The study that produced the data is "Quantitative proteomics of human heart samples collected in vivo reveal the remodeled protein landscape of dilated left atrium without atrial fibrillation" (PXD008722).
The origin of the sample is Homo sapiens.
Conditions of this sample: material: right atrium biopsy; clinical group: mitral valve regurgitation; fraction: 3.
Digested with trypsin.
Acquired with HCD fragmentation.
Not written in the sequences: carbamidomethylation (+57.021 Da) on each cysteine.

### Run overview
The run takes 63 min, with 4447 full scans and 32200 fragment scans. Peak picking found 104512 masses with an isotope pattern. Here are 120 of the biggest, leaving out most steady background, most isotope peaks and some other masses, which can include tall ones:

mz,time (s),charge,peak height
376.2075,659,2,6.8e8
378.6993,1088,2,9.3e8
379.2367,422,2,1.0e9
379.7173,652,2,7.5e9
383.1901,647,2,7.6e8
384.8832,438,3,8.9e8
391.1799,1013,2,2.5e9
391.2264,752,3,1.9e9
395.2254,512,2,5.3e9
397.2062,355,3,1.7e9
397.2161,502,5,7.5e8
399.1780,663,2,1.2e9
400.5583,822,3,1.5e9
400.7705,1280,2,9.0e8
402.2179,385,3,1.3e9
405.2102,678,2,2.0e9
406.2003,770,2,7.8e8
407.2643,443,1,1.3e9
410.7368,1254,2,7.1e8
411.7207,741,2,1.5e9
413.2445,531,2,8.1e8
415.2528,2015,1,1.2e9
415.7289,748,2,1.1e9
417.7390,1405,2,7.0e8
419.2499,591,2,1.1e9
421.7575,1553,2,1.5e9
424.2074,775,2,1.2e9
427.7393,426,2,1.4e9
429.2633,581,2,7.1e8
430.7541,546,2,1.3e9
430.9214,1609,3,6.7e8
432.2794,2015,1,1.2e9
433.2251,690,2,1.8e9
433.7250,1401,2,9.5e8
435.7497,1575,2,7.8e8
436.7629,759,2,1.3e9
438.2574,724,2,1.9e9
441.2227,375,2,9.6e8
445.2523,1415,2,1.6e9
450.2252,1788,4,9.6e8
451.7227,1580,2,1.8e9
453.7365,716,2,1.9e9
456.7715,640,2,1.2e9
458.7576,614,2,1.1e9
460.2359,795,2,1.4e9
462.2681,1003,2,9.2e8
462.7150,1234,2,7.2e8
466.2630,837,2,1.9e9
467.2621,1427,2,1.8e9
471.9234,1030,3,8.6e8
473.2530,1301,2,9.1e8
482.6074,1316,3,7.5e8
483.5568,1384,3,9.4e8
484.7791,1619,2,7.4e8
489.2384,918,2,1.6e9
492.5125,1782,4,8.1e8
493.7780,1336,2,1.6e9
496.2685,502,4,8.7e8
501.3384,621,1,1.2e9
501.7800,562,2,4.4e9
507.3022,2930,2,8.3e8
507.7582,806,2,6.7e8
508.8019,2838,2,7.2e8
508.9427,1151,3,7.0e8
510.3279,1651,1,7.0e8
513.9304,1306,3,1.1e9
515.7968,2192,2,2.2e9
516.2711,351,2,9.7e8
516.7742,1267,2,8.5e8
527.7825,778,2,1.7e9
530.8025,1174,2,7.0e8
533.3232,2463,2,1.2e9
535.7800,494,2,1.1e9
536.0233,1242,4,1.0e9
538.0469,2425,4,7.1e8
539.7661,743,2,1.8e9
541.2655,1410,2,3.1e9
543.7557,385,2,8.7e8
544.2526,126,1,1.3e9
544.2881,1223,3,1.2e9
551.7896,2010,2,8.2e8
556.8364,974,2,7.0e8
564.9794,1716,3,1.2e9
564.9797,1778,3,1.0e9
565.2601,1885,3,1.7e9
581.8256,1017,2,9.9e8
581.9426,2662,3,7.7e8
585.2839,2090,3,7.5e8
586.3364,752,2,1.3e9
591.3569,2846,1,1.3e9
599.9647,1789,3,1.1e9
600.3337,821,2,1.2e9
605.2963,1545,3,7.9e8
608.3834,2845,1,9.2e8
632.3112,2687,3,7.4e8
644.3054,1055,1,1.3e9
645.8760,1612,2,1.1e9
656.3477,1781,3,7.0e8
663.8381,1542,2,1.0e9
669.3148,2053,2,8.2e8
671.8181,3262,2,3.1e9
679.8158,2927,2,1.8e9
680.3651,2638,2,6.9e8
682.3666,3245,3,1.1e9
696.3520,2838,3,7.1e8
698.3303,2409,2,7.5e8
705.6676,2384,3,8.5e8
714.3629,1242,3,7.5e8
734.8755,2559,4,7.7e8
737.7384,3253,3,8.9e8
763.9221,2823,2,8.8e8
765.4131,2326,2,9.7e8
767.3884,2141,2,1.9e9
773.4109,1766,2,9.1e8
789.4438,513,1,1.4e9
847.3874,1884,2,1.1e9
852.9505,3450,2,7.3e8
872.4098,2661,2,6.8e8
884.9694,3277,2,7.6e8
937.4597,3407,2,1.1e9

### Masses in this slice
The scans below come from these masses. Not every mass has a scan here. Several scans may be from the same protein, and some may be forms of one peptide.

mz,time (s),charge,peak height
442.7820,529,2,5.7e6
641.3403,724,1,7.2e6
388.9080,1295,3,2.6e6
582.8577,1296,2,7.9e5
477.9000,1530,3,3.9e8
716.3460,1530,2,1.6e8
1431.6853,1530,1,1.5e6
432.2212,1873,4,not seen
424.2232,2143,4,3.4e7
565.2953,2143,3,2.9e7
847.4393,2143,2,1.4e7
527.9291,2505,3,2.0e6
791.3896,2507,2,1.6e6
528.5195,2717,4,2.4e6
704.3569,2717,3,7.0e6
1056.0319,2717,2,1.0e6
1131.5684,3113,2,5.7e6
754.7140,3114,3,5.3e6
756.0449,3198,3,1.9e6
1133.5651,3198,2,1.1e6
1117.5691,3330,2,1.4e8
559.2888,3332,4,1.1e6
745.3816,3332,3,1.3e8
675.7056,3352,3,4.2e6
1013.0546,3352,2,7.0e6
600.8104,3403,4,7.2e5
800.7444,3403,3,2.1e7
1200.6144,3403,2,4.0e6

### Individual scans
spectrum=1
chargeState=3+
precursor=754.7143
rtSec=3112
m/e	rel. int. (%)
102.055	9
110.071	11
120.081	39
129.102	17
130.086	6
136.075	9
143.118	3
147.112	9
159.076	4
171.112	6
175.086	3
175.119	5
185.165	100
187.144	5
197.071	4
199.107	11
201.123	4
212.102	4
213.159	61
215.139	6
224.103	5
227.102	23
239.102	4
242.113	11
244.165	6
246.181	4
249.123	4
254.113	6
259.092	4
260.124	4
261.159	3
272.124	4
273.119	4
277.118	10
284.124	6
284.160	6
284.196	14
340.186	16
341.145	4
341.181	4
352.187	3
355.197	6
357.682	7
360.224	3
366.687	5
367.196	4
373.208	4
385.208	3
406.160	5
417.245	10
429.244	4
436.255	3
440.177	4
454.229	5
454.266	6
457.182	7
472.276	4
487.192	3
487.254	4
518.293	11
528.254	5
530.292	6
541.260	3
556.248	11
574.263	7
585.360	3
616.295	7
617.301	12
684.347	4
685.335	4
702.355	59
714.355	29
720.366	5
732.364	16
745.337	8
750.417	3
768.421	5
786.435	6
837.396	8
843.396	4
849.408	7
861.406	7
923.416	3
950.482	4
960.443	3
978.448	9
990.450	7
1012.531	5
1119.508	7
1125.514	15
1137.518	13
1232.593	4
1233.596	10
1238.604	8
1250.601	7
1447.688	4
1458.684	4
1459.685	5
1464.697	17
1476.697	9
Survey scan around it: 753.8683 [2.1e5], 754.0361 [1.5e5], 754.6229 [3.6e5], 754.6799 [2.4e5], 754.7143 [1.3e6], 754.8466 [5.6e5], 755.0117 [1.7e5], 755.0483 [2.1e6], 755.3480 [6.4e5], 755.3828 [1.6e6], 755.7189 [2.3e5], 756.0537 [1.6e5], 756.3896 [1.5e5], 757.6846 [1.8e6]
Peak assignments: 147.112 -> y1 +K, 246.181 -> y2 +V, 360.224 -> y3 +N, 417.245 -> y4 +G, 732.364 -> y6 +WT[Formyl], 366.687 -> y6++, 861.406 -> y7 +E, 990.450 -> y8 +E, 1137.518 -> y9 +F, 1250.601 -> y10 +L, 1476.697 -> y12 +PE, 213.159 -> b2 +IV, 284.196 -> b3 +A, 472.276 -> b5 +ST, 585.360 -> b6 +L, 786.435 -> b8 +SN, 1012.531 -> b10 +PE, 129.102 -> y1-H2O, 130.086 -> y1-NH3, 714.355 -> y6-H2O, 357.682 -> y6-H2O++, 843.396 -> y7-H2O, 1119.508 -> y9-H2O, 1232.593 -> y10-H2O, 1458.684 -> y12-H2O, 454.266 -> b5-H2O, 768.421 -> b8-H2O, 185.165 -> a2, 143.118 -> int. VA-CO, 159.076 -> int. AS, 171.112 -> int. VA, 187.144 -> int. TL-CO, 199.107 -> int. PE-CO, 201.123 -> int. LS, 212.102 -> int. NP, 215.139 -> int. TL, 227.102 -> int. PE, 242.113 -> int. AST-H2O, 249.123 -> int. FE-CO, 259.092 -> int. EE, 260.124 -> int. AST, 261.159 -> int. LF, 277.118 -> int. FE, 340.186 -> int. PEL, 341.145 -> int. NPE, 373.208 -> int. ASTL, 406.160 -> int. FEE, 454.229 -> int. NPEL, 487.192 -> int. WT[Formyl]GN, 487.254 -> int. PELF, 616.295 -> int. PELFE, 745.337 -> int. PELFEE, 102.055 -> immonium E, 120.081 -> immonium F, 1459.685 -> y12-H2O M+1
Interpretation: IVASTLSNPELFEEWT[Formyl]GNVK (prob. 45%) or something unlisted (prob. 55%)
Source protein: Aspartate aminotransferase, cytoplasmic (GOT1, P17174), if the peptide is right

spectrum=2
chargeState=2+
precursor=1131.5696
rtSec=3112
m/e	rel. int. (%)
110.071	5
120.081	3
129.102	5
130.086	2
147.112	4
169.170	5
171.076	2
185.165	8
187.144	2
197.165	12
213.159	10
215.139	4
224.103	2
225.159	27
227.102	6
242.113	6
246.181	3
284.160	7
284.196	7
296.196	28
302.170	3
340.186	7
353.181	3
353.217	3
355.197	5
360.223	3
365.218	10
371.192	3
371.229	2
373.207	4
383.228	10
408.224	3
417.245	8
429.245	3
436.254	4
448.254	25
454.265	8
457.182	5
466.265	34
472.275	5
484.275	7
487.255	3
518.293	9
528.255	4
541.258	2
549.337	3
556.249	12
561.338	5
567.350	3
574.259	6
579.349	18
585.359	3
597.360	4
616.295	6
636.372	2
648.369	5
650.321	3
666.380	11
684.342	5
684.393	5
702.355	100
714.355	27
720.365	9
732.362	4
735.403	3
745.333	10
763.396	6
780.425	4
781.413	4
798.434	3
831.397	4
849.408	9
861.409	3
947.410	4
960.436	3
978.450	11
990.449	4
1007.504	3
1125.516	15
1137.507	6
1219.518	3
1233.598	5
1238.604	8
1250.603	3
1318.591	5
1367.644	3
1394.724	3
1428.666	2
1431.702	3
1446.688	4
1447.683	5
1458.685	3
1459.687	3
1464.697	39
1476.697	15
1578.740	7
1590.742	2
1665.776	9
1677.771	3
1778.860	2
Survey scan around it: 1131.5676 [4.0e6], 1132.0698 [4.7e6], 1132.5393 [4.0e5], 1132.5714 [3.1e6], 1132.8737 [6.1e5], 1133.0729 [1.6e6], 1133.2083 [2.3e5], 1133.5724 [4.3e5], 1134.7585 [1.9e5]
Peak assignments: 147.112 -> y1 +K, 246.181 -> y2 +V, 360.223 -> y3 +N, 417.245 -> y4 +G, 732.362 -> y6 +WT[Formyl], 861.409 -> y7 +E, 990.449 -> y8 +E, 1250.603 -> y10 +LF, 1476.697 -> y12 +PE, 1590.742 -> y13 +N, 1677.771 -> y14 +S, 213.159 -> b2 +IV, 284.196 -> b3 +A, 371.229 -> b4 +S, 472.275 -> b5 +T, 585.359 -> b6 +L, 129.102 -> y1-H2O, 130.086 -> y1-NH3, 714.355 -> y6-H2O, 1458.685 -> y12-H2O, 353.217 -> b4-H2O, 454.265 -> b5-H2O, 567.350 -> b6-H2O, 185.165 -> a2, 120.081 -> immonium F, 1459.687 -> y12-H2O M+1
Interpretation: IVASTLSNPELFEEWT[Formyl]GNVK (prob. 40%) or something unlisted (prob. 60%)
Source protein: Aspartate aminotransferase, cytoplasmic (GOT1, P17174), if the peptide is right

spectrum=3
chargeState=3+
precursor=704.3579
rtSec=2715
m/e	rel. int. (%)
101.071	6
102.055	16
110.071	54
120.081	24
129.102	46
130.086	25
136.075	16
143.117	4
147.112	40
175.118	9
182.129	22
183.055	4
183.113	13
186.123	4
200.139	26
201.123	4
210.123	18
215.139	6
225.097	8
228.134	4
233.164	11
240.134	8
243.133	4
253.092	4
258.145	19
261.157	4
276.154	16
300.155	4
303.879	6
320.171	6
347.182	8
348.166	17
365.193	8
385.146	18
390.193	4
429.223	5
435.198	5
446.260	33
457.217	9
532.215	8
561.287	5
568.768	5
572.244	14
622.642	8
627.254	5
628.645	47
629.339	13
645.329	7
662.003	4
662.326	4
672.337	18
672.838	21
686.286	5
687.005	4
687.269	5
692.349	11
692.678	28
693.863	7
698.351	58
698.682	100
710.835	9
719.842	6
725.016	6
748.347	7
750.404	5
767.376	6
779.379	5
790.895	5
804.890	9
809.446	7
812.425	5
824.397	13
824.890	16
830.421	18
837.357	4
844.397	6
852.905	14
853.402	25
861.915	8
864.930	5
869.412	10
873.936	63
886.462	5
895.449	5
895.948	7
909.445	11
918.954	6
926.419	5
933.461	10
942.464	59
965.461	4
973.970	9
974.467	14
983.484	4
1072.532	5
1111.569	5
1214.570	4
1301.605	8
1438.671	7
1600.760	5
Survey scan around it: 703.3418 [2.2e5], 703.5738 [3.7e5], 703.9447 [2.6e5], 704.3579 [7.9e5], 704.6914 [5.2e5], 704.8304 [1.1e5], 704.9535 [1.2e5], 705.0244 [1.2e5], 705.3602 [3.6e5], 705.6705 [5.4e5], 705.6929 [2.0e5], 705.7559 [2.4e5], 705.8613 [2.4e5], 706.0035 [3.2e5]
Peak assignments: 147.112 -> y1 +K, 276.154 -> y2 +E, 446.260 -> y4 +GL, 561.287 -> y5 +D, 629.339 -> y11++, 693.863 -> y12++ +E, 750.404 -> y13++ +L, 830.421 -> y14++ +C, 873.936 -> y15++ +S, 942.464 -> y16++ +H, 628.645 -> y16+++, 228.134 -> b2 +QV, 365.193 -> b3 +H, 861.915 -> b15++, 129.102 -> y1-H2O, 130.086 -> y1-NH3, 258.145 -> y2-H2O, 864.930 -> y15-H2O++, 933.461 -> y16-H2O++, 983.484 -> y17-NH3++, 210.123 -> b2-H2O, 347.182 -> b3-H2O, 348.166 -> b3-NH3, 435.198 -> b4-NH3, 837.357 -> b7-NH3, 710.835 -> b12-NH3++, 767.376 -> b13-NH3++, 824.397 -> b14-H2O++, 824.890 -> b14-NH3++, 852.905 -> b15-H2O++, 853.402 -> b15-NH3++, 909.445 -> b16-H2O++, 973.970 -> b17-H2O++, 974.467 -> b17-NH3++, 101.071 -> a1, 200.139 -> a2, 698.351 -> p-H2O+++, 698.682 -> p-NH3+++, 215.139 -> int. LE-CO, 225.097 -> int. HS, 243.133 -> int. LE, 300.155 -> int. LEG, 102.055 -> immonium E, 110.071 -> immonium H
Interpretation: QVHSCLEGLREQLDGLEK (prob. 99%)
Source protein: Mitochondrial potassium channel (CCDC51, Q96ER9)

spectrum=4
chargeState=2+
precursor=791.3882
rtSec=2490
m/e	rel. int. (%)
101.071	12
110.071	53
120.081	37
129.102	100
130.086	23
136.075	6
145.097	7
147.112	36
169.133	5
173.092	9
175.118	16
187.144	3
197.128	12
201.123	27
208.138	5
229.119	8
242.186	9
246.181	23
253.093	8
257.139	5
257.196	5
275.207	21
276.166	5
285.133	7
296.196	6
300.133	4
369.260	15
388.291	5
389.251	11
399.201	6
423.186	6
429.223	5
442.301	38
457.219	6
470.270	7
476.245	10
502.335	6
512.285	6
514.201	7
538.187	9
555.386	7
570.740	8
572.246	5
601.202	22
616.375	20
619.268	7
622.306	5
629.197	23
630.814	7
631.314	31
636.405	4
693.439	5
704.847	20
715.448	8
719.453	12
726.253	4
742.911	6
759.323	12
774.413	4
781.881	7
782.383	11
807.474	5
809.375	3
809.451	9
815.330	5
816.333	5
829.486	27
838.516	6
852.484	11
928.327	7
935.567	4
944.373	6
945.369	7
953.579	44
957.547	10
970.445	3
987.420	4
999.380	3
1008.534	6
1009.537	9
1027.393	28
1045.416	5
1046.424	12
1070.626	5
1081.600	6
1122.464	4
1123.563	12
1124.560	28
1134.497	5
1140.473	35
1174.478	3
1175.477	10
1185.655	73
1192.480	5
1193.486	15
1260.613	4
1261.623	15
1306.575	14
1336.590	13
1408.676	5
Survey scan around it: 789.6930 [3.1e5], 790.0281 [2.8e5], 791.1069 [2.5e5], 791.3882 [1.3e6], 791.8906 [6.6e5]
Peak assignments: 147.112 -> y1 +K, 246.181 -> y2 +V, 442.301 -> y4 +PV, 555.386 -> y5 +L, 953.579 -> y8 +PW[Oxidation]V, 629.197 -> b5, 726.253 -> b6 +P, 928.327 -> b7 +W[Oxidation], 1027.393 -> b8 +V, 514.201 -> b8++, 1140.473 -> b9 +L, 570.740 -> b9++, 619.268 -> b10++ +P, 1336.590 -> b11 +V, 129.102 -> y1-H2O, 130.086 -> y1-NH3, 1122.464 -> b9-H2O, 601.202 -> a5, 782.383 -> p-H2O++, 296.196 -> int. PVV, 399.201 -> int. PW[Oxidation]V, 512.285 -> int. PW[Oxidation]VL, 110.071 -> immonium H
Interpretation: TDDCHPW[Oxidation]VLPVVK (prob. 90%)
Source protein: Aspartate aminotransferase, cytoplasmic (GOT1, P17174)

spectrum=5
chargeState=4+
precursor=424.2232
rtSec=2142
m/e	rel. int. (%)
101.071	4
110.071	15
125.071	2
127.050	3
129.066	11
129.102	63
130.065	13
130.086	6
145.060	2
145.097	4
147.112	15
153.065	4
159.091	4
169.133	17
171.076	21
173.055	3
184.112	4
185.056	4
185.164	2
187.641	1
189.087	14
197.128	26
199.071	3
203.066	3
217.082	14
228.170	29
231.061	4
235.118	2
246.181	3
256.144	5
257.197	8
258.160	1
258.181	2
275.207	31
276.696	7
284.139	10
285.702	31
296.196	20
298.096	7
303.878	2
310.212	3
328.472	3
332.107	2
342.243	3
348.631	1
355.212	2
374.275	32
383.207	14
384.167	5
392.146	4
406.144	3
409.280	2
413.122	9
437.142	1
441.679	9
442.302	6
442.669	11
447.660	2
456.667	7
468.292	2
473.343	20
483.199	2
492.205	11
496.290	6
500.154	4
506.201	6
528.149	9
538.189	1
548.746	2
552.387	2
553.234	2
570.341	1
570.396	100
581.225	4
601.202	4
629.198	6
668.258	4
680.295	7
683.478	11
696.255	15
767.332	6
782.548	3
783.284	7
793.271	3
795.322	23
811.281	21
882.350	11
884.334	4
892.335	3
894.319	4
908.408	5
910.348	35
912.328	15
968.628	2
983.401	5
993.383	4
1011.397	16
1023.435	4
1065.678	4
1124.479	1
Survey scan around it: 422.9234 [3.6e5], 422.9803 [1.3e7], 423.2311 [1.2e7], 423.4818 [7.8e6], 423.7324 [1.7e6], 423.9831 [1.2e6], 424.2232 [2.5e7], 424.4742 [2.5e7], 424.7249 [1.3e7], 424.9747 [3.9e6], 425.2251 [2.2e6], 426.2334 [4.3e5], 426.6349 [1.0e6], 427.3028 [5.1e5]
Compared with scan 4, the neutral mass is about 112.10 Da heavier. Shared peaks include that scan's b5 and y1. Moved by the same mass: scan 4's y8 to 1065.678 (y9 here).
Peak assignments: 147.112 -> y1 +K, 275.207 -> y2 +K, 374.275 -> y3 +V, 187.641 -> y3++, 473.343 -> y4 +V, 570.396 -> y5 +P, 285.702 -> y5++, 683.478 -> y6 +L, 342.243 -> y6++, 782.548 -> y7 +V, 968.628 -> y8 +W, 1065.678 -> y9 +P, 217.082 -> b2 +TD, 332.107 -> b3 +D, 629.198 -> b5 +CH, 912.328 -> b7 +PW, 456.667 -> b7++, 1011.397 -> b8 +V, 506.201 -> b8++, 1124.479 -> b9 +L, 129.102 -> y1-H2O, 130.086 -> y1-NH3, 257.197 -> y2-H2O, 258.181 -> y2-NH3, 199.071 -> b2-H2O, 894.319 -> b7-H2O, 447.660 -> b7-H2O++, 993.383 -> b8-H2O, 189.087 -> a2, 601.202 -> a5, 884.334 -> a7, 983.401 -> a8, 296.196 -> int. PVV, 310.212 -> int. VLP, 383.207 -> int. PWV, 409.280 -> int. VLPV, 413.122 -> int. DCH, 496.290 -> int. PWVL, 528.149 -> int. DDCH, 581.225 -> int. CHPW, 110.071 -> immonium H, 159.091 -> immonium W
Interpretation: TDDCHPWVLPVVKK (prob. 99%)
Source protein: Aspartate aminotransferase, cytoplasmic (GOT1, P17174)

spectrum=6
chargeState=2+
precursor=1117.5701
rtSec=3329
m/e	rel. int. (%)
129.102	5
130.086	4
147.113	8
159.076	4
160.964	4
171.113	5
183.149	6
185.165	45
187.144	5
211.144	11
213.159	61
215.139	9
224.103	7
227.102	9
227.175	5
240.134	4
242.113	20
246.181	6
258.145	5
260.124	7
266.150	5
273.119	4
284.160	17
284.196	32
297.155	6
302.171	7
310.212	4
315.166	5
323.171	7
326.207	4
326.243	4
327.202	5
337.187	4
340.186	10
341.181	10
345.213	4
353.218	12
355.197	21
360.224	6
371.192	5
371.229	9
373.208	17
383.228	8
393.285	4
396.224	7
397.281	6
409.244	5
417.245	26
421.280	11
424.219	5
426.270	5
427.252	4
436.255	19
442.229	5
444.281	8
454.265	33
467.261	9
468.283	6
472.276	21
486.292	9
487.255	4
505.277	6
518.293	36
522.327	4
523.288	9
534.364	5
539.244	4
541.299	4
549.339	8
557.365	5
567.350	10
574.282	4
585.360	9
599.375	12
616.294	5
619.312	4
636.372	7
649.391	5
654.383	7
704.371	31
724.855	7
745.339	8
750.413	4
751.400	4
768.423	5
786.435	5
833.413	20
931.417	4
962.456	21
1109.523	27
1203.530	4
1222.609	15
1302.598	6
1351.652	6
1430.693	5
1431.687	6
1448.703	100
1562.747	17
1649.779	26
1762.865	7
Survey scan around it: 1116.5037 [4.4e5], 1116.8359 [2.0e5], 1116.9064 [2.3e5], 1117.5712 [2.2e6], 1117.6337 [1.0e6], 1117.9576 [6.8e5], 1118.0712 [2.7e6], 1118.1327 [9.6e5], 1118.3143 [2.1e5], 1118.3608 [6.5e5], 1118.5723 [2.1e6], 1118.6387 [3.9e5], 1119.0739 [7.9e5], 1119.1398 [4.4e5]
Peak assignments: 147.113 -> y1 +K, 246.181 -> y2 +V, 360.224 -> y3 +N, 417.245 -> y4 +G, 518.293 -> y5 +T, 704.371 -> y6 +W, 833.413 -> y7 +E, 962.456 -> y8 +E, 1109.523 -> y9 +F, 1222.609 -> y10 +L, 1351.652 -> y11 +E, 1448.703 -> y12 +P, 724.855 -> y12++, 1562.747 -> y13 +N, 1649.779 -> y14 +S, 1762.865 -> y15 +L, 213.159 -> b2 +IV, 284.196 -> b3 +A, 371.229 -> b4 +S, 472.276 -> b5 +T, 585.360 -> b6 +L, 786.435 -> b8 +SN, 129.102 -> y1-H2O, 130.086 -> y1-NH3, 1430.693 -> y12-H2O, 1431.687 -> y12-NH3, 353.218 -> b4-H2O, 454.265 -> b5-H2O, 567.350 -> b6-H2O, 654.383 -> b7-H2O, 768.423 -> b8-H2O, 185.165 -> a2, 444.281 -> a5, 557.365 -> a6, 159.076 -> int. AS, 171.113 -> int. VA, 187.144 -> int. TL-CO, 215.139 -> int. TL, 227.102 -> int. PE, 240.134 -> int. VAS-H2O, 242.113 -> int. AST-H2O, 258.145 -> int. VAS, 260.124 -> int. AST, 273.119 -> int. TGN, 284.160 -> int. STL-H2O, 297.155 -> int. LSN-H2O, 302.171 -> int. STL, 315.166 -> int. LSN, 340.186 -> int. PEL, 373.208 -> int. ASTL, 487.255 -> int. PELF, 616.294 -> int. PELFE, 745.339 -> int. PELFEE
Interpretation: IVASTLSNPELFEEWTGNVK (prob. 99%)
Source protein: Aspartate aminotransferase, cytoplasmic (GOT1, P17174)

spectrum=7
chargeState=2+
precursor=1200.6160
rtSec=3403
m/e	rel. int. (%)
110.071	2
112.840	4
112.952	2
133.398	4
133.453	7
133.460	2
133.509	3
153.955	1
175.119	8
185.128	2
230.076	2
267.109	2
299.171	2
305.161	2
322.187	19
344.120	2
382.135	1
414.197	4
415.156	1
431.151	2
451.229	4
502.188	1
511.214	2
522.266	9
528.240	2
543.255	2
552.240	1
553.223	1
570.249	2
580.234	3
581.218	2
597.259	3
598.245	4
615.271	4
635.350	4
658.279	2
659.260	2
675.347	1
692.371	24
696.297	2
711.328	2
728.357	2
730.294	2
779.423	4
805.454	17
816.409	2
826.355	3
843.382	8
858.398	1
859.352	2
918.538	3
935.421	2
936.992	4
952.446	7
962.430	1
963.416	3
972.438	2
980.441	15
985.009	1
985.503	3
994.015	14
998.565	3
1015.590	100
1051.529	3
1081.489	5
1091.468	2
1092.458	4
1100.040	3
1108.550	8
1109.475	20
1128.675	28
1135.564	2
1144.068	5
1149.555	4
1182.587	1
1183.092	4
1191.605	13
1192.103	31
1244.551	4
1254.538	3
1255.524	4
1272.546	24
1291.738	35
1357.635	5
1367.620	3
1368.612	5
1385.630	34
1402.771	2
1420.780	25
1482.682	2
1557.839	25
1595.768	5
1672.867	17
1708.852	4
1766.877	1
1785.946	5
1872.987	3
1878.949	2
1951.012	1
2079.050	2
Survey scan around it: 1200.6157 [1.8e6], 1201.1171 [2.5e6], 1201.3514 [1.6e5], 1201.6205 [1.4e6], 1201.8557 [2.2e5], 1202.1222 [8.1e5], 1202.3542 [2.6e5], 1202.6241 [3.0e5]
Peak assignments: 175.119 -> y1 +R, 322.187 -> y2 +F, 451.229 -> y3 +E, 522.266 -> y4 +A, 635.350 -> y5 +L, 692.371 -> y6 +G, 805.454 -> y7 +L, 918.538 -> y8 +I, 1015.590 -> y9 +P, 1128.675 -> y10 +L, 1291.738 -> y11 +Y, 1420.780 -> y12 +E, 1557.839 -> y13 +H, 779.423 -> y13++, 1672.867 -> y14 +N[Deamidated], 1785.946 -> y15 +L, 1872.987 -> y16 +S, 936.992 -> y16++, 994.015 -> y17++ +N, 1051.529 -> y18++ +D, 1108.550 -> y19++ +N, 1144.068 -> y20++ +A, 185.128 -> b2 +IA, 299.171 -> b3 +N, 414.197 -> b4 +D, 528.240 -> b5 +N, 615.271 -> b6 +S, 728.357 -> b7 +L, 843.382 -> b8 +N[Deamidated], 980.441 -> b9 +H, 1109.475 -> b10 +E, 1272.546 -> b11 +Y, 1385.630 -> b12 +L, 1482.682 -> b13 +P, 1595.768 -> b14 +I, 1708.852 -> b15 +L, 1878.949 -> b17 +GL, 2079.050 -> b19 +AE, 305.161 -> y2-NH3, 675.347 -> y6-NH3, 998.565 -> y9-NH3, 1402.771 -> y12-H2O, 985.009 -> y17-H2O++, 985.503 -> y17-NH3++, 1100.040 -> y19-NH3++, 1135.564 -> y20-NH3++, 511.214 -> b5-NH3, 597.259 -> b6-H2O, 598.245 -> b6-NH3, 711.328 -> b7-NH3, 826.355 -> b8-NH3, 962.430 -> b9-H2O, 963.416 -> b9-NH3, 1091.468 -> b10-H2O, 1092.458 -> b10-NH3, 1254.538 -> b11-H2O, 1255.524 -> b11-NH3, 1367.620 -> b12-H2O, 1368.612 -> b12-NH3, 952.446 -> a9, 1081.489 -> a10, 1244.551 -> a11, 1357.635 -> a12, 1191.605 -> p-H2O++, 1192.103 -> p-NH3++, 230.076 -> int. ND, 267.109 -> int. HE, 344.120 -> int. NDN, 382.135 -> int. N[Deamidated]HE, 415.156 -> int. ANDN, 431.151 -> int. NDNS, 543.255 -> int. HEYL, 110.071 -> immonium H
Interpretation: IANDNSLN[Deamidated]HEYLPILGLAEFR (prob. 99%)
Source protein: Aspartate aminotransferase, cytoplasmic (GOT1, P17174)

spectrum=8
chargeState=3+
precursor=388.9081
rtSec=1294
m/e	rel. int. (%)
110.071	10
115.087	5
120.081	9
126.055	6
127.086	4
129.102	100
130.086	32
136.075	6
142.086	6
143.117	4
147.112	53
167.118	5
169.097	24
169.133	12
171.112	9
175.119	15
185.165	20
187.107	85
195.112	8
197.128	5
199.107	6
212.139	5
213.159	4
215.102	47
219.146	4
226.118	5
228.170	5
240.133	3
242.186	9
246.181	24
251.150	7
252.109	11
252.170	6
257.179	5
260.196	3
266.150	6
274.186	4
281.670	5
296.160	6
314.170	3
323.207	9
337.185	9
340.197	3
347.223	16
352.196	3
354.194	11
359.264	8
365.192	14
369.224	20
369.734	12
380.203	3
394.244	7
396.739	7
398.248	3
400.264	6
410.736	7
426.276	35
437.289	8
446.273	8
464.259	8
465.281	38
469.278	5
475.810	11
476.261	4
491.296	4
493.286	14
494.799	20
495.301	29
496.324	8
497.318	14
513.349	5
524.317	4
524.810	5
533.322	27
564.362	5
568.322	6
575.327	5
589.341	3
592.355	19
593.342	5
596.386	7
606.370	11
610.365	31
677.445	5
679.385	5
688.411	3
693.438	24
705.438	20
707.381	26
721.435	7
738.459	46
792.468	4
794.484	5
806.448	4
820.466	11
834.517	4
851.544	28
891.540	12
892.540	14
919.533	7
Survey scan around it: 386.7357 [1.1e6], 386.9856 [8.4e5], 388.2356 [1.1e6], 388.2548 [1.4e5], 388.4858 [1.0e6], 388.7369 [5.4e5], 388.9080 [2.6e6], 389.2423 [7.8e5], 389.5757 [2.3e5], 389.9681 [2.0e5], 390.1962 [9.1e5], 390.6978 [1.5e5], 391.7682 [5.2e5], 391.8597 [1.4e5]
Peak assignments: 147.112 -> y1 +K, 246.181 -> y2 +V, 359.264 -> y3 +L, 496.324 -> y4 +H, 610.365 -> y5 +N, 738.459 -> y6 +K, 369.734 -> y6++, 851.544 -> y7 +L, 426.276 -> y7++, 475.810 -> y8++ +V, 533.322 -> y9++ +D, 215.102 -> b2 +VD, 314.170 -> b3 +V, 806.448 -> b7, 919.533 -> b8 +L, 129.102 -> y1-H2O, 130.086 -> y1-NH3, 228.170 -> y2-H2O, 593.342 -> y5-NH3, 721.435 -> y6-NH3, 834.517 -> y7-NH3, 524.317 -> y9-H2O++, 524.810 -> y9-NH3++, 296.160 -> b3-H2O, 187.107 -> a2, 891.540 -> a8, 365.192 -> int. NHL, 380.203 -> int. KNH, 464.259 -> int. NHLV, 493.286 -> int. LKNH, 110.071 -> immonium H, 892.540 -> a8 M+1
Interpretation: VDVLKNHLVK (prob. 99%)
Source protein: Serine/threonine-protein phosphatase 2B catalytic subunit beta isoform (PPP3CB, P16298) (or a close relative)

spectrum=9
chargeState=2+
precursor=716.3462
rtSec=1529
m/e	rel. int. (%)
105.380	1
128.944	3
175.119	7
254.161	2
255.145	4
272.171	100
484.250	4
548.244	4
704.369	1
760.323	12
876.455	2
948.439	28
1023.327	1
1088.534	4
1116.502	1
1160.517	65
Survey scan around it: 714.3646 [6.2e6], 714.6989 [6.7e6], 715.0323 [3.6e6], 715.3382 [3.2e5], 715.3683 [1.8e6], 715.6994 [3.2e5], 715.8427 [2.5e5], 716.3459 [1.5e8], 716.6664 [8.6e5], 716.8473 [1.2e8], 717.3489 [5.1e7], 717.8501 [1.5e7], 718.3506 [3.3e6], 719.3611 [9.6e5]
Peak assignments: 175.119 -> y1 +R, 272.171 -> y2 +P, 484.250 -> y4 +PD, 704.369 -> b6, 948.439 -> b8 +ED, 1160.517 -> b10 +PD, 254.161 -> y2-H2O, 255.145 -> y2-NH3, 548.244 -> int. DFRE
Interpretation: LTADFREDPDPR (prob. 90%)
Source protein: Aspartate aminotransferase, cytoplasmic (GOT1, P17174)

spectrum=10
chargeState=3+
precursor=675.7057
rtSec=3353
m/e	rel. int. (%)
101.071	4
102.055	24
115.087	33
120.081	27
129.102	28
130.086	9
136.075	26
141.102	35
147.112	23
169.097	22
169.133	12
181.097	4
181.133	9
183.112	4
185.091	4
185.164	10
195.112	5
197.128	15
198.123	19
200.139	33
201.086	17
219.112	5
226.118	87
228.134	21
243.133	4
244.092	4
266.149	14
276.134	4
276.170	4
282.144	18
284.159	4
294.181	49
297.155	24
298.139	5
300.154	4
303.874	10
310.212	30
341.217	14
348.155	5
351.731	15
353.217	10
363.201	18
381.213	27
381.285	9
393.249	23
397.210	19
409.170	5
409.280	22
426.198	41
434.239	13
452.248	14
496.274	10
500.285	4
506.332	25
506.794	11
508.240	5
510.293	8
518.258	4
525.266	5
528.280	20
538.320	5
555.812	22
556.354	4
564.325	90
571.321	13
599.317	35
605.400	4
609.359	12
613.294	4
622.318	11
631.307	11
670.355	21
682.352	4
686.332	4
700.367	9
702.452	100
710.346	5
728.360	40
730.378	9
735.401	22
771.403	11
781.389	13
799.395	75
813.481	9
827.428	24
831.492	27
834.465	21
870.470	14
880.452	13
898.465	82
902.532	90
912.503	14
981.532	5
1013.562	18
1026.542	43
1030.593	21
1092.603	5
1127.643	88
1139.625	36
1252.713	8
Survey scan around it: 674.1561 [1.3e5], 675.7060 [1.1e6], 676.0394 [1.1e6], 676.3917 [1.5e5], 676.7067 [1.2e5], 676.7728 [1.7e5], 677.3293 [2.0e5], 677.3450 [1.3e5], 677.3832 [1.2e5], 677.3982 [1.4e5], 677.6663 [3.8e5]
Peak assignments: 147.112 -> y1 +K, 294.181 -> y2 +F, 393.249 -> y3 +V, 197.128 -> y3++, 506.332 -> y4 +L, 605.400 -> y5 +V, 702.452 -> y6 +P, 351.731 -> y6++, 831.492 -> y7 +Q[Deamidated], 902.532 -> y8 +A, 1030.593 -> y9 +Q, 1127.643 -> y10 +P, 564.325 -> y10++, 169.097 -> b2 +AP, 266.149 -> b3 +P, 452.248 -> b5 +SV, 599.317 -> b6 +F, 670.355 -> b7 +A, 799.395 -> b8 +E, 898.465 -> b9 +V, 129.102 -> y1-H2O, 130.086 -> y1-NH3, 276.170 -> y2-H2O, 1013.562 -> y9-NH3, 555.812 -> y10-NH3++, 434.239 -> b5-H2O, 781.389 -> b8-H2O, 880.452 -> b9-H2O, 141.102 -> a2, 571.321 -> a6, 771.403 -> a8, 870.470 -> a9, 185.091 -> int. PS, 195.112 -> int. PP, 198.123 -> int. PQ-CO, 201.086 -> int. AE, 219.112 -> int. FA, 226.118 -> int. PQ, 282.144 -> int. PPS, 284.159 -> int. PSV, 297.155 -> int. PQA, 298.139 -> int. AQ[Deamidated]P, 300.154 -> int. AEV, 310.212 -> int. PVL, 348.155 -> int. FAE, 381.213 -> int. PPSV, 397.210 -> int. AEVP, 409.280 -> int. PVLV, 426.198 -> int. PQAQ[Deamidated], 528.280 -> int. PPSVF, 622.318 -> int. PQAQ[Deamidated]PV, 631.307 -> int. PSVFAE, 101.071 -> immonium Q, 102.055 -> immonium E, 120.081 -> immonium F
Interpretation: APPSVFAEVPQAQ[Deamidated]PVLVFK (prob. 99%)
Source protein: Aspartate aminotransferase, cytoplasmic (GOT1, P17174)

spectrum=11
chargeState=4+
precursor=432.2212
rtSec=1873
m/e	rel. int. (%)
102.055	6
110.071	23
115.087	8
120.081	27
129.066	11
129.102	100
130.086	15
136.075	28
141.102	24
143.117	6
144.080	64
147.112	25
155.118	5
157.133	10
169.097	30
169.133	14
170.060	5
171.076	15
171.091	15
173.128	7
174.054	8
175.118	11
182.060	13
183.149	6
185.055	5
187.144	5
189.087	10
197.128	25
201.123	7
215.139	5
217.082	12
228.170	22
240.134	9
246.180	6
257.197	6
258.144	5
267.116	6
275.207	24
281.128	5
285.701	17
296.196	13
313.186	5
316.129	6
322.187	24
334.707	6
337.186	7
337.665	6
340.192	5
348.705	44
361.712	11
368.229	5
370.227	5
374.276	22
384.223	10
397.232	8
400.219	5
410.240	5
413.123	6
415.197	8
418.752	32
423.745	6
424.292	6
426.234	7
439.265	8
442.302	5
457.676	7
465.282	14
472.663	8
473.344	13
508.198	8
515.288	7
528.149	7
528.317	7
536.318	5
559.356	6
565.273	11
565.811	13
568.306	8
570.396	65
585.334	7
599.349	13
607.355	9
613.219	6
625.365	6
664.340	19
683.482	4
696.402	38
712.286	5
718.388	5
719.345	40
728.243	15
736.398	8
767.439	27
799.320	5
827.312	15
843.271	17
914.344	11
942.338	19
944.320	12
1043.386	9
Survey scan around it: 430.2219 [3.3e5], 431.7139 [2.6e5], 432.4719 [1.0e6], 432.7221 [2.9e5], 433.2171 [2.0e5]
Against scan 5, the neutral mass is about 31.99 Da heavier. The peaks in common include that scan's b2, y1, y2, y3, y4, y5, y5++ and y6. Moved by the same mass, divided by the ion's charge: scan 5's b7 to 944.320, b7++ to 472.663, b8 to 1043.386.
Peak assignments: 147.112 -> y1 +K, 275.207 -> y2 +K, 374.276 -> y3 +V, 473.344 -> y4 +V, 570.396 -> y5 +P, 285.701 -> y5++, 683.482 -> y6 +L, 217.082 -> b2 +TD, 944.320 -> b7, 472.663 -> b7++, 1043.386 -> b8 +V, 129.102 -> y1-H2O, 130.086 -> y1-NH3, 257.197 -> y2-H2O, 189.087 -> a2, 110.071 -> immonium H
Interpretation: TDDCHPW[Dioxidation]VLPVVKK (prob. 85%) or something unlisted (prob. 15%)
Source protein: Aspartate aminotransferase, cytoplasmic (GOT1, P17174)

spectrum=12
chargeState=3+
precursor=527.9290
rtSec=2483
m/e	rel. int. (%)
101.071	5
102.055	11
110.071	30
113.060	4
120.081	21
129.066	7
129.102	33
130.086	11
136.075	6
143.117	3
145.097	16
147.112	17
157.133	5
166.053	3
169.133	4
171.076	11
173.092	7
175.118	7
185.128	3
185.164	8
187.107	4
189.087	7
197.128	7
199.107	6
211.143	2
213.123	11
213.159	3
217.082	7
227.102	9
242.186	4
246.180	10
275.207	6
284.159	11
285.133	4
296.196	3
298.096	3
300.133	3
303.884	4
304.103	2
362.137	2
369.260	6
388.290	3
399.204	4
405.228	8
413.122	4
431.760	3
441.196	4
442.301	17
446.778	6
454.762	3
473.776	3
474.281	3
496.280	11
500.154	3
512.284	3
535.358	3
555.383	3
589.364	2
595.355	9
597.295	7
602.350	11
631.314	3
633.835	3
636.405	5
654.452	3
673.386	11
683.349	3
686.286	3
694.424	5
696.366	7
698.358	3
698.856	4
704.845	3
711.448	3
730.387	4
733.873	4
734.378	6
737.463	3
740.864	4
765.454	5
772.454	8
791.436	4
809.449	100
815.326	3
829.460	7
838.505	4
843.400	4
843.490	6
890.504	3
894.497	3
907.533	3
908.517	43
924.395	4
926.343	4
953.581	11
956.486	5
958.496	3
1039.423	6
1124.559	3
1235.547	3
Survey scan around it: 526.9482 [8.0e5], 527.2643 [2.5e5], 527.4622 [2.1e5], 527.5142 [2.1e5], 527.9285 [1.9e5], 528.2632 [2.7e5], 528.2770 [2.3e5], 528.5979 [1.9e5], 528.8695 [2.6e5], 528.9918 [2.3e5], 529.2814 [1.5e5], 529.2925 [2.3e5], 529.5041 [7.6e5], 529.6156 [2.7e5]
The same neutral mass as scan 4, in a different charge state and at about the same time. Recurring here: that scan's y1, y2, y4, y5 and y8.
Peak assignments: 147.112 -> y1 +K, 246.180 -> y2 +V, 442.301 -> y4 +PV, 555.383 -> y5 +L, 654.452 -> y6 +V, 953.581 -> y8 +PW[Oxidation], 683.349 -> y11++ +DCH, 740.864 -> y12++ +D, 217.082 -> b2 +TD, 129.102 -> y1-H2O, 130.086 -> y1-NH3, 189.087 -> a2, 110.071 -> immonium H
Interpretation: TDDCHPW[Oxidation]VLPVVK (prob. 70%) or TDDCHP[Oxidation]WVLPVVK (prob. 5%) or something unlisted (prob. 25%)
Too few site-determining ions to place the modification firmly.
Source protein: Aspartate aminotransferase, cytoplasmic (GOT1, P17174), if the peptide is right

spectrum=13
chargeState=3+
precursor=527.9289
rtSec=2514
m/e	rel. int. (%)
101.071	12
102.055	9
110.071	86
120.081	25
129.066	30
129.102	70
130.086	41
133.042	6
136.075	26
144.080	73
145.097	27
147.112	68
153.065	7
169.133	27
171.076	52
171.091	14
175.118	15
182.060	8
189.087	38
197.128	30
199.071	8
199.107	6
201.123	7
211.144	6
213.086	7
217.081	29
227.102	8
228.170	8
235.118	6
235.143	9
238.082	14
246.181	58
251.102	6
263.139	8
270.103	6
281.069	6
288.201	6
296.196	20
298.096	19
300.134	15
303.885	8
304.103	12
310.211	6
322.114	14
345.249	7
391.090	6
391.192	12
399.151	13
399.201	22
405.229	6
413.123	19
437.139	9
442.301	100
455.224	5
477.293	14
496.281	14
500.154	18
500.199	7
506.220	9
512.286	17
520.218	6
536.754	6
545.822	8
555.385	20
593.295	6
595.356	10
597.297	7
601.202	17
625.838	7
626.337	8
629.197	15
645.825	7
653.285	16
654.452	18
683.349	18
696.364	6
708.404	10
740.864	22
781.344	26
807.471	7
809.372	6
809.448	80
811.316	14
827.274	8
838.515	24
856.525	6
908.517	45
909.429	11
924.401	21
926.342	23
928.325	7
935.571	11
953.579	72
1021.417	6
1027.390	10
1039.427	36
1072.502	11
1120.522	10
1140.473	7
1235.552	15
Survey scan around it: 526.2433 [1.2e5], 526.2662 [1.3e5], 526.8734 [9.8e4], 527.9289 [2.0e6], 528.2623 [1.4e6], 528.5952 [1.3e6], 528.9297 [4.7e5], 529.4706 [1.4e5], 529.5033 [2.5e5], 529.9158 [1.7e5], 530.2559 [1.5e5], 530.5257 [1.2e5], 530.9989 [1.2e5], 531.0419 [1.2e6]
The same neutral mass as scan 4, in a different charge state and at about the same time. Shared peaks include scan 4's b7, b8, b9, y1, y2, y4, y5 and y8.
Peak assignments: 147.112 -> y1 +K, 246.181 -> y2 +V, 345.249 -> y3 +V, 442.301 -> y4 +P, 555.385 -> y5 +L, 654.452 -> y6 +V, 856.525 -> y7 +W[Oxidation], 953.579 -> y8 +P, 477.293 -> y8++, 545.822 -> y9++ +H, 625.838 -> y10++ +C, 683.349 -> y11++ +D, 740.864 -> y12++ +D, 217.081 -> b2 +TD, 629.197 -> b5 +DCH, 928.325 -> b7 +PW[Oxidation], 1027.390 -> b8 +V, 1140.473 -> b9 +L, 129.102 -> y1-H2O, 130.086 -> y1-NH3, 228.170 -> y2-H2O, 199.071 -> b2-H2O, 189.087 -> a2, 601.202 -> a5, 296.196 -> int. PVV, 310.211 -> int. VLP, 391.090 -> int. DDC, 399.201 -> int. PW[Oxidation]V, 413.123 -> int. DCH, 512.286 -> int. PW[Oxidation]VL, 708.404 -> int. PW[Oxidation]VLPV, 110.071 -> immonium H, 133.042 -> immonium C(cam), 626.337 -> y10++ M+1
Interpretation: TDDCHPW[Oxidation]VLPVVK (prob. 90%)
Source protein: Aspartate aminotransferase, cytoplasmic (GOT1, P17174)

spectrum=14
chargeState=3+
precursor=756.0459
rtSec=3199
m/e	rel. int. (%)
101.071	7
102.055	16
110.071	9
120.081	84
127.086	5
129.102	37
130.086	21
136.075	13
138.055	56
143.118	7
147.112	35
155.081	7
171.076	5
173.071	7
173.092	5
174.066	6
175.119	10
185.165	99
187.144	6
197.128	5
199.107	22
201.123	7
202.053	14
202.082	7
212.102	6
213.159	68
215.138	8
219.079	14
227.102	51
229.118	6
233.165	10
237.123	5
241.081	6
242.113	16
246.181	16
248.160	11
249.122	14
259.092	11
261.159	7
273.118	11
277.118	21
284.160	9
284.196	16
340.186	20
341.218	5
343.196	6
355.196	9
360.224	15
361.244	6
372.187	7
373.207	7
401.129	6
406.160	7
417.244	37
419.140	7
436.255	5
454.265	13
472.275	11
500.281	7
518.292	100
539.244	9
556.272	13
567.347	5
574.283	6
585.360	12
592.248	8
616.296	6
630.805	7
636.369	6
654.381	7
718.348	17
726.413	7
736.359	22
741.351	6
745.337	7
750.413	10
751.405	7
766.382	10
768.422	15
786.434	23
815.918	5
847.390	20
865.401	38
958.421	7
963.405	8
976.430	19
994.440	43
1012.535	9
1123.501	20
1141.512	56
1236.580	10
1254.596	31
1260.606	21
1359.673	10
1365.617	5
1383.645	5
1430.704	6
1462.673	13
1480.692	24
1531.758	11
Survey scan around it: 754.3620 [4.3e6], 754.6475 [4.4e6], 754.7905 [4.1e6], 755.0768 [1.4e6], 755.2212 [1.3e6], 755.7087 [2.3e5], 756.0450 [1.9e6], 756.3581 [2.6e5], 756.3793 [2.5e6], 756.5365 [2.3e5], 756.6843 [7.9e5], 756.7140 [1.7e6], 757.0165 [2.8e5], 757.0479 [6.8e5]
Against scan 6, the neutral mass is about 31.99 Da heavier. Shared peaks include scan 6's b5, b6, b8, y1, y2, y3, y4 and y5. Moved by the same mass: scan 6's y6 to 736.359, y7 to 865.401, y8 to 994.440, y9 to 1141.512, y10 to 1254.596.
Peak assignments: 147.112 -> y1 +K, 246.181 -> y2 +V, 360.224 -> y3 +N, 417.244 -> y4 +G, 518.292 -> y5 +T, 736.359 -> y6 +W[Dioxidation], 865.401 -> y7 +E, 994.440 -> y8 +E, 1141.512 -> y9 +F, 1254.596 -> y10 +L, 1383.645 -> y11 +E, 1480.692 -> y12 +P, 213.159 -> b2 +IV, 284.196 -> b3 +A, 472.275 -> b5 +ST, 585.360 -> b6 +L, 786.434 -> b8 +SN, 1012.535 -> b10 +PE, 129.102 -> y1-H2O, 130.086 -> y1-NH3, 343.196 -> y3-NH3, 500.281 -> y5-H2O, 718.348 -> y6-H2O, 847.390 -> y7-H2O, 976.430 -> y8-H2O, 1123.501 -> y9-H2O, 1236.580 -> y10-H2O, 1365.617 -> y11-H2O, 1462.673 -> y12-H2O, 454.265 -> b5-H2O, 567.347 -> b6-H2O, 654.381 -> b7-H2O, 768.422 -> b8-H2O, 185.165 -> a2, 187.144 -> int. TL-CO, 197.128 -> int. TL-H2O, 199.107 -> int. PE-CO, 201.123 -> int. LS, 202.082 -> int. SN, 212.102 -> int. NP, 215.138 -> int. TL, 227.102 -> int. PE, 233.165 -> int. LF-CO, 241.081 -> int. EE-H2O, 249.122 -> int. FE-CO, 259.092 -> int. EE, 261.159 -> int. LF, 273.118 -> int. TGN, 277.118 -> int. FE, 340.186 -> int. PEL, 372.187 -> int. TGNV, 373.207 -> int. ASTL, 406.160 -> int. FEE, 616.296 -> int. PELFE, 745.337 -> int. PELFEE, 102.055 -> immonium E, 120.081 -> immonium F
Interpretation: IVASTLSNPELFEEW[Dioxidation]TGNVK (prob. 90%)
Source protein: Aspartate aminotransferase, cytoplasmic (GOT1, P17174)

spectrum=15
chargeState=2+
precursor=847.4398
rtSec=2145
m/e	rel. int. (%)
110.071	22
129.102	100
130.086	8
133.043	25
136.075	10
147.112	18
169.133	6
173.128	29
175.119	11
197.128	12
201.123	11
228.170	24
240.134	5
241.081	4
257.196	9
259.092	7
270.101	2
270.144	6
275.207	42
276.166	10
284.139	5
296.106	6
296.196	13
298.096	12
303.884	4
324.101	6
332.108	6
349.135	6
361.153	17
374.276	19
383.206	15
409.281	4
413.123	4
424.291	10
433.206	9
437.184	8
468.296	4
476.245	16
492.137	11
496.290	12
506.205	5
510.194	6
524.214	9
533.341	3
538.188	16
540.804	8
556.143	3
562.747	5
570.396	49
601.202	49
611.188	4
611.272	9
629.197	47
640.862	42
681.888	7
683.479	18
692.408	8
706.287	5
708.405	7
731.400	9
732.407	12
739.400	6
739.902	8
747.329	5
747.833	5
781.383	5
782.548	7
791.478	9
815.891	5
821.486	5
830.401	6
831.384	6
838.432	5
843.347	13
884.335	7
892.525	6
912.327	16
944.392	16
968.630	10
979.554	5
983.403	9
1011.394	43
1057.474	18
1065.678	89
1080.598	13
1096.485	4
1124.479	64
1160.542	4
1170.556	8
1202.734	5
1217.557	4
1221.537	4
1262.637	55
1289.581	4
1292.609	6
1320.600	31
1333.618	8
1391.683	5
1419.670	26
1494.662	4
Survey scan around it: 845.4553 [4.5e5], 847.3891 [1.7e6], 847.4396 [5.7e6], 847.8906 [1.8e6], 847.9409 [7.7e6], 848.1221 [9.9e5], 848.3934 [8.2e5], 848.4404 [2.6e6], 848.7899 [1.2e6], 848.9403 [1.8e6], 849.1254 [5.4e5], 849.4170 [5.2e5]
The same neutral mass as scan 5, in a different charge state and at about the same time. The peaks in common include that scan's y1, y2, y3, y5, y6, y7, y8 and y9.
Peak assignments: 147.112 -> y1 +K, 275.207 -> y2 +K, 374.276 -> y3 +V, 570.396 -> y5 +PV, 683.479 -> y6 +L, 782.548 -> y7 +V, 968.630 -> y8 +W, 1065.678 -> y9 +P, 533.341 -> y9++, 1202.734 -> y10 +H, 681.888 -> y11++ +C, 739.400 -> y12++ +D, 332.108 -> b3 +TDD, 492.137 -> b4 +C, 629.197 -> b5 +H, 912.327 -> b7 +PW, 1011.394 -> b8 +V, 506.205 -> b8++, 1124.479 -> b9 +L, 562.747 -> b9++, 1221.537 -> b10 +P, 611.272 -> b10++, 1320.600 -> b11 +V, 1419.670 -> b12 +V, 129.102 -> y1-H2O, 130.086 -> y1-NH3, 257.196 -> y2-H2O, 611.188 -> b5-H2O, 601.202 -> a5, 884.335 -> a7, 983.403 -> a8, 1096.485 -> a9, 1292.609 -> a11, 838.432 -> p-H2O++, 169.133 -> int. PV-CO, 197.128 -> int. PV, 228.170 -> int. VK, 270.101 -> int. CH-CO, 284.139 -> int. PW, 296.196 -> int. PVV, 298.096 -> int. CH, 383.206 -> int. PWV, 409.281 -> int. VLPV, 413.123 -> int. DCH, 424.291 -> int. PVVK, 496.290 -> int. PWVL, 692.408 -> int. PWVLPV, 110.071 -> immonium H, 133.043 -> immonium C(cam), 739.902 -> y12++ M+1
Interpretation: TDDCHPWVLPVVKK (prob. 99%)
Source protein: Aspartate aminotransferase, cytoplasmic (GOT1, P17174)
Further peaks fit a co-eluting peptide: SLCYIITHGDEKEE (2+), giving 201.123 -> b2, 361.153 -> b3, 524.214 -> b4, 706.287 -> y6, 843.347 -> y7, 944.392 -> y8, 1057.474 -> y9, 1160.542 -> b10, 1170.556 -> y10, 1289.581 -> b11, 1333.618 -> y11

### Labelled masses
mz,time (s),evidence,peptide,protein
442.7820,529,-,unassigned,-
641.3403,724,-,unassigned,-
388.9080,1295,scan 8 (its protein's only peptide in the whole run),VDVLKNHLVK,PPP3CB (or a close relative) (rests on one peptide)
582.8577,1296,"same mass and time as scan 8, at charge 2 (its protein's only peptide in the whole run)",VDVLKNHLVK,PPP3CB (or a close relative) (rests on one peptide)
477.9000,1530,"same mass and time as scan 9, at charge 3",LTADFREDPDPR,GOT1
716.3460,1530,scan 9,LTADFREDPDPR,GOT1
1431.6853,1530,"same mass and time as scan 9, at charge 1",LTADFREDPDPR,GOT1
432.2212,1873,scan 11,TDDCHPW[Dioxidation]VLPVVKK,GOT1
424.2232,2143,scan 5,TDDCHPWVLPVVKK,GOT1
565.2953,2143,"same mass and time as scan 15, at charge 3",TDDCHPWVLPVVKK,GOT1
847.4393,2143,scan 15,TDDCHPWVLPVVKK,GOT1
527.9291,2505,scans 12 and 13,TDDCHPW[Oxidation]VLPVVK,GOT1
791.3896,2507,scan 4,TDDCHPW[Oxidation]VLPVVK,GOT1
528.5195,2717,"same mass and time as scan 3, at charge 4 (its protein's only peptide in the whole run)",QVHSCLEGLREQLDGLEK,CCDC51 (rests on one peptide)
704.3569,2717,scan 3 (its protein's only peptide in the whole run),QVHSCLEGLREQLDGLEK,CCDC51 (rests on one peptide)
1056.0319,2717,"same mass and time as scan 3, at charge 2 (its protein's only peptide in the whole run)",QVHSCLEGLREQLDGLEK,CCDC51 (rests on one peptide)
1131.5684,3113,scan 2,IVASTLSNPELFEEWT[Formyl]GNVK (only a guess),"GOT1, if the peptide is right"
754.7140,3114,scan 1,IVASTLSNPELFEEWT[Formyl]GNVK (only a guess),"GOT1, if the peptide is right"
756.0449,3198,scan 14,IVASTLSNPELFEEW[Dioxidation]TGNVK,GOT1
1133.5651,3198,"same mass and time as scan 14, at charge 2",IVASTLSNPELFEEW[Dioxidation]TGNVK,GOT1
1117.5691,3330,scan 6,IVASTLSNPELFEEWTGNVK,GOT1
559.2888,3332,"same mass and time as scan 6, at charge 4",IVASTLSNPELFEEWTGNVK,GOT1
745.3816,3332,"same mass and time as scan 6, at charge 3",IVASTLSNPELFEEWTGNVK,GOT1
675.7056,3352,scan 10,APPSVFAEVPQAQ[Deamidated]PVLVFK,GOT1
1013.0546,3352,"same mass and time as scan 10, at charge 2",APPSVFAEVPQAQ[Deamidated]PVLVFK,GOT1
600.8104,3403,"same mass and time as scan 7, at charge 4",IANDNSLN[Deamidated]HEYLPILGLAEFR,GOT1
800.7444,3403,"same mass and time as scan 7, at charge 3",IANDNSLN[Deamidated]HEYLPILGLAEFR,GOT1
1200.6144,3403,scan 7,IANDNSLN[Deamidated]HEYLPILGLAEFR,GOT1

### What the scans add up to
- Scans 4, 5, 6, 7, 9, 10, 11, 13, 14 and 15: 6 peptides of Aspartate aminotransferase, cytoplasmic (GOT1, P17174). These scans cover residues 2-32, 43-56, 61-81 and 306-325 of its 413 residues. Scans 1, 2 and 12 may belong here too.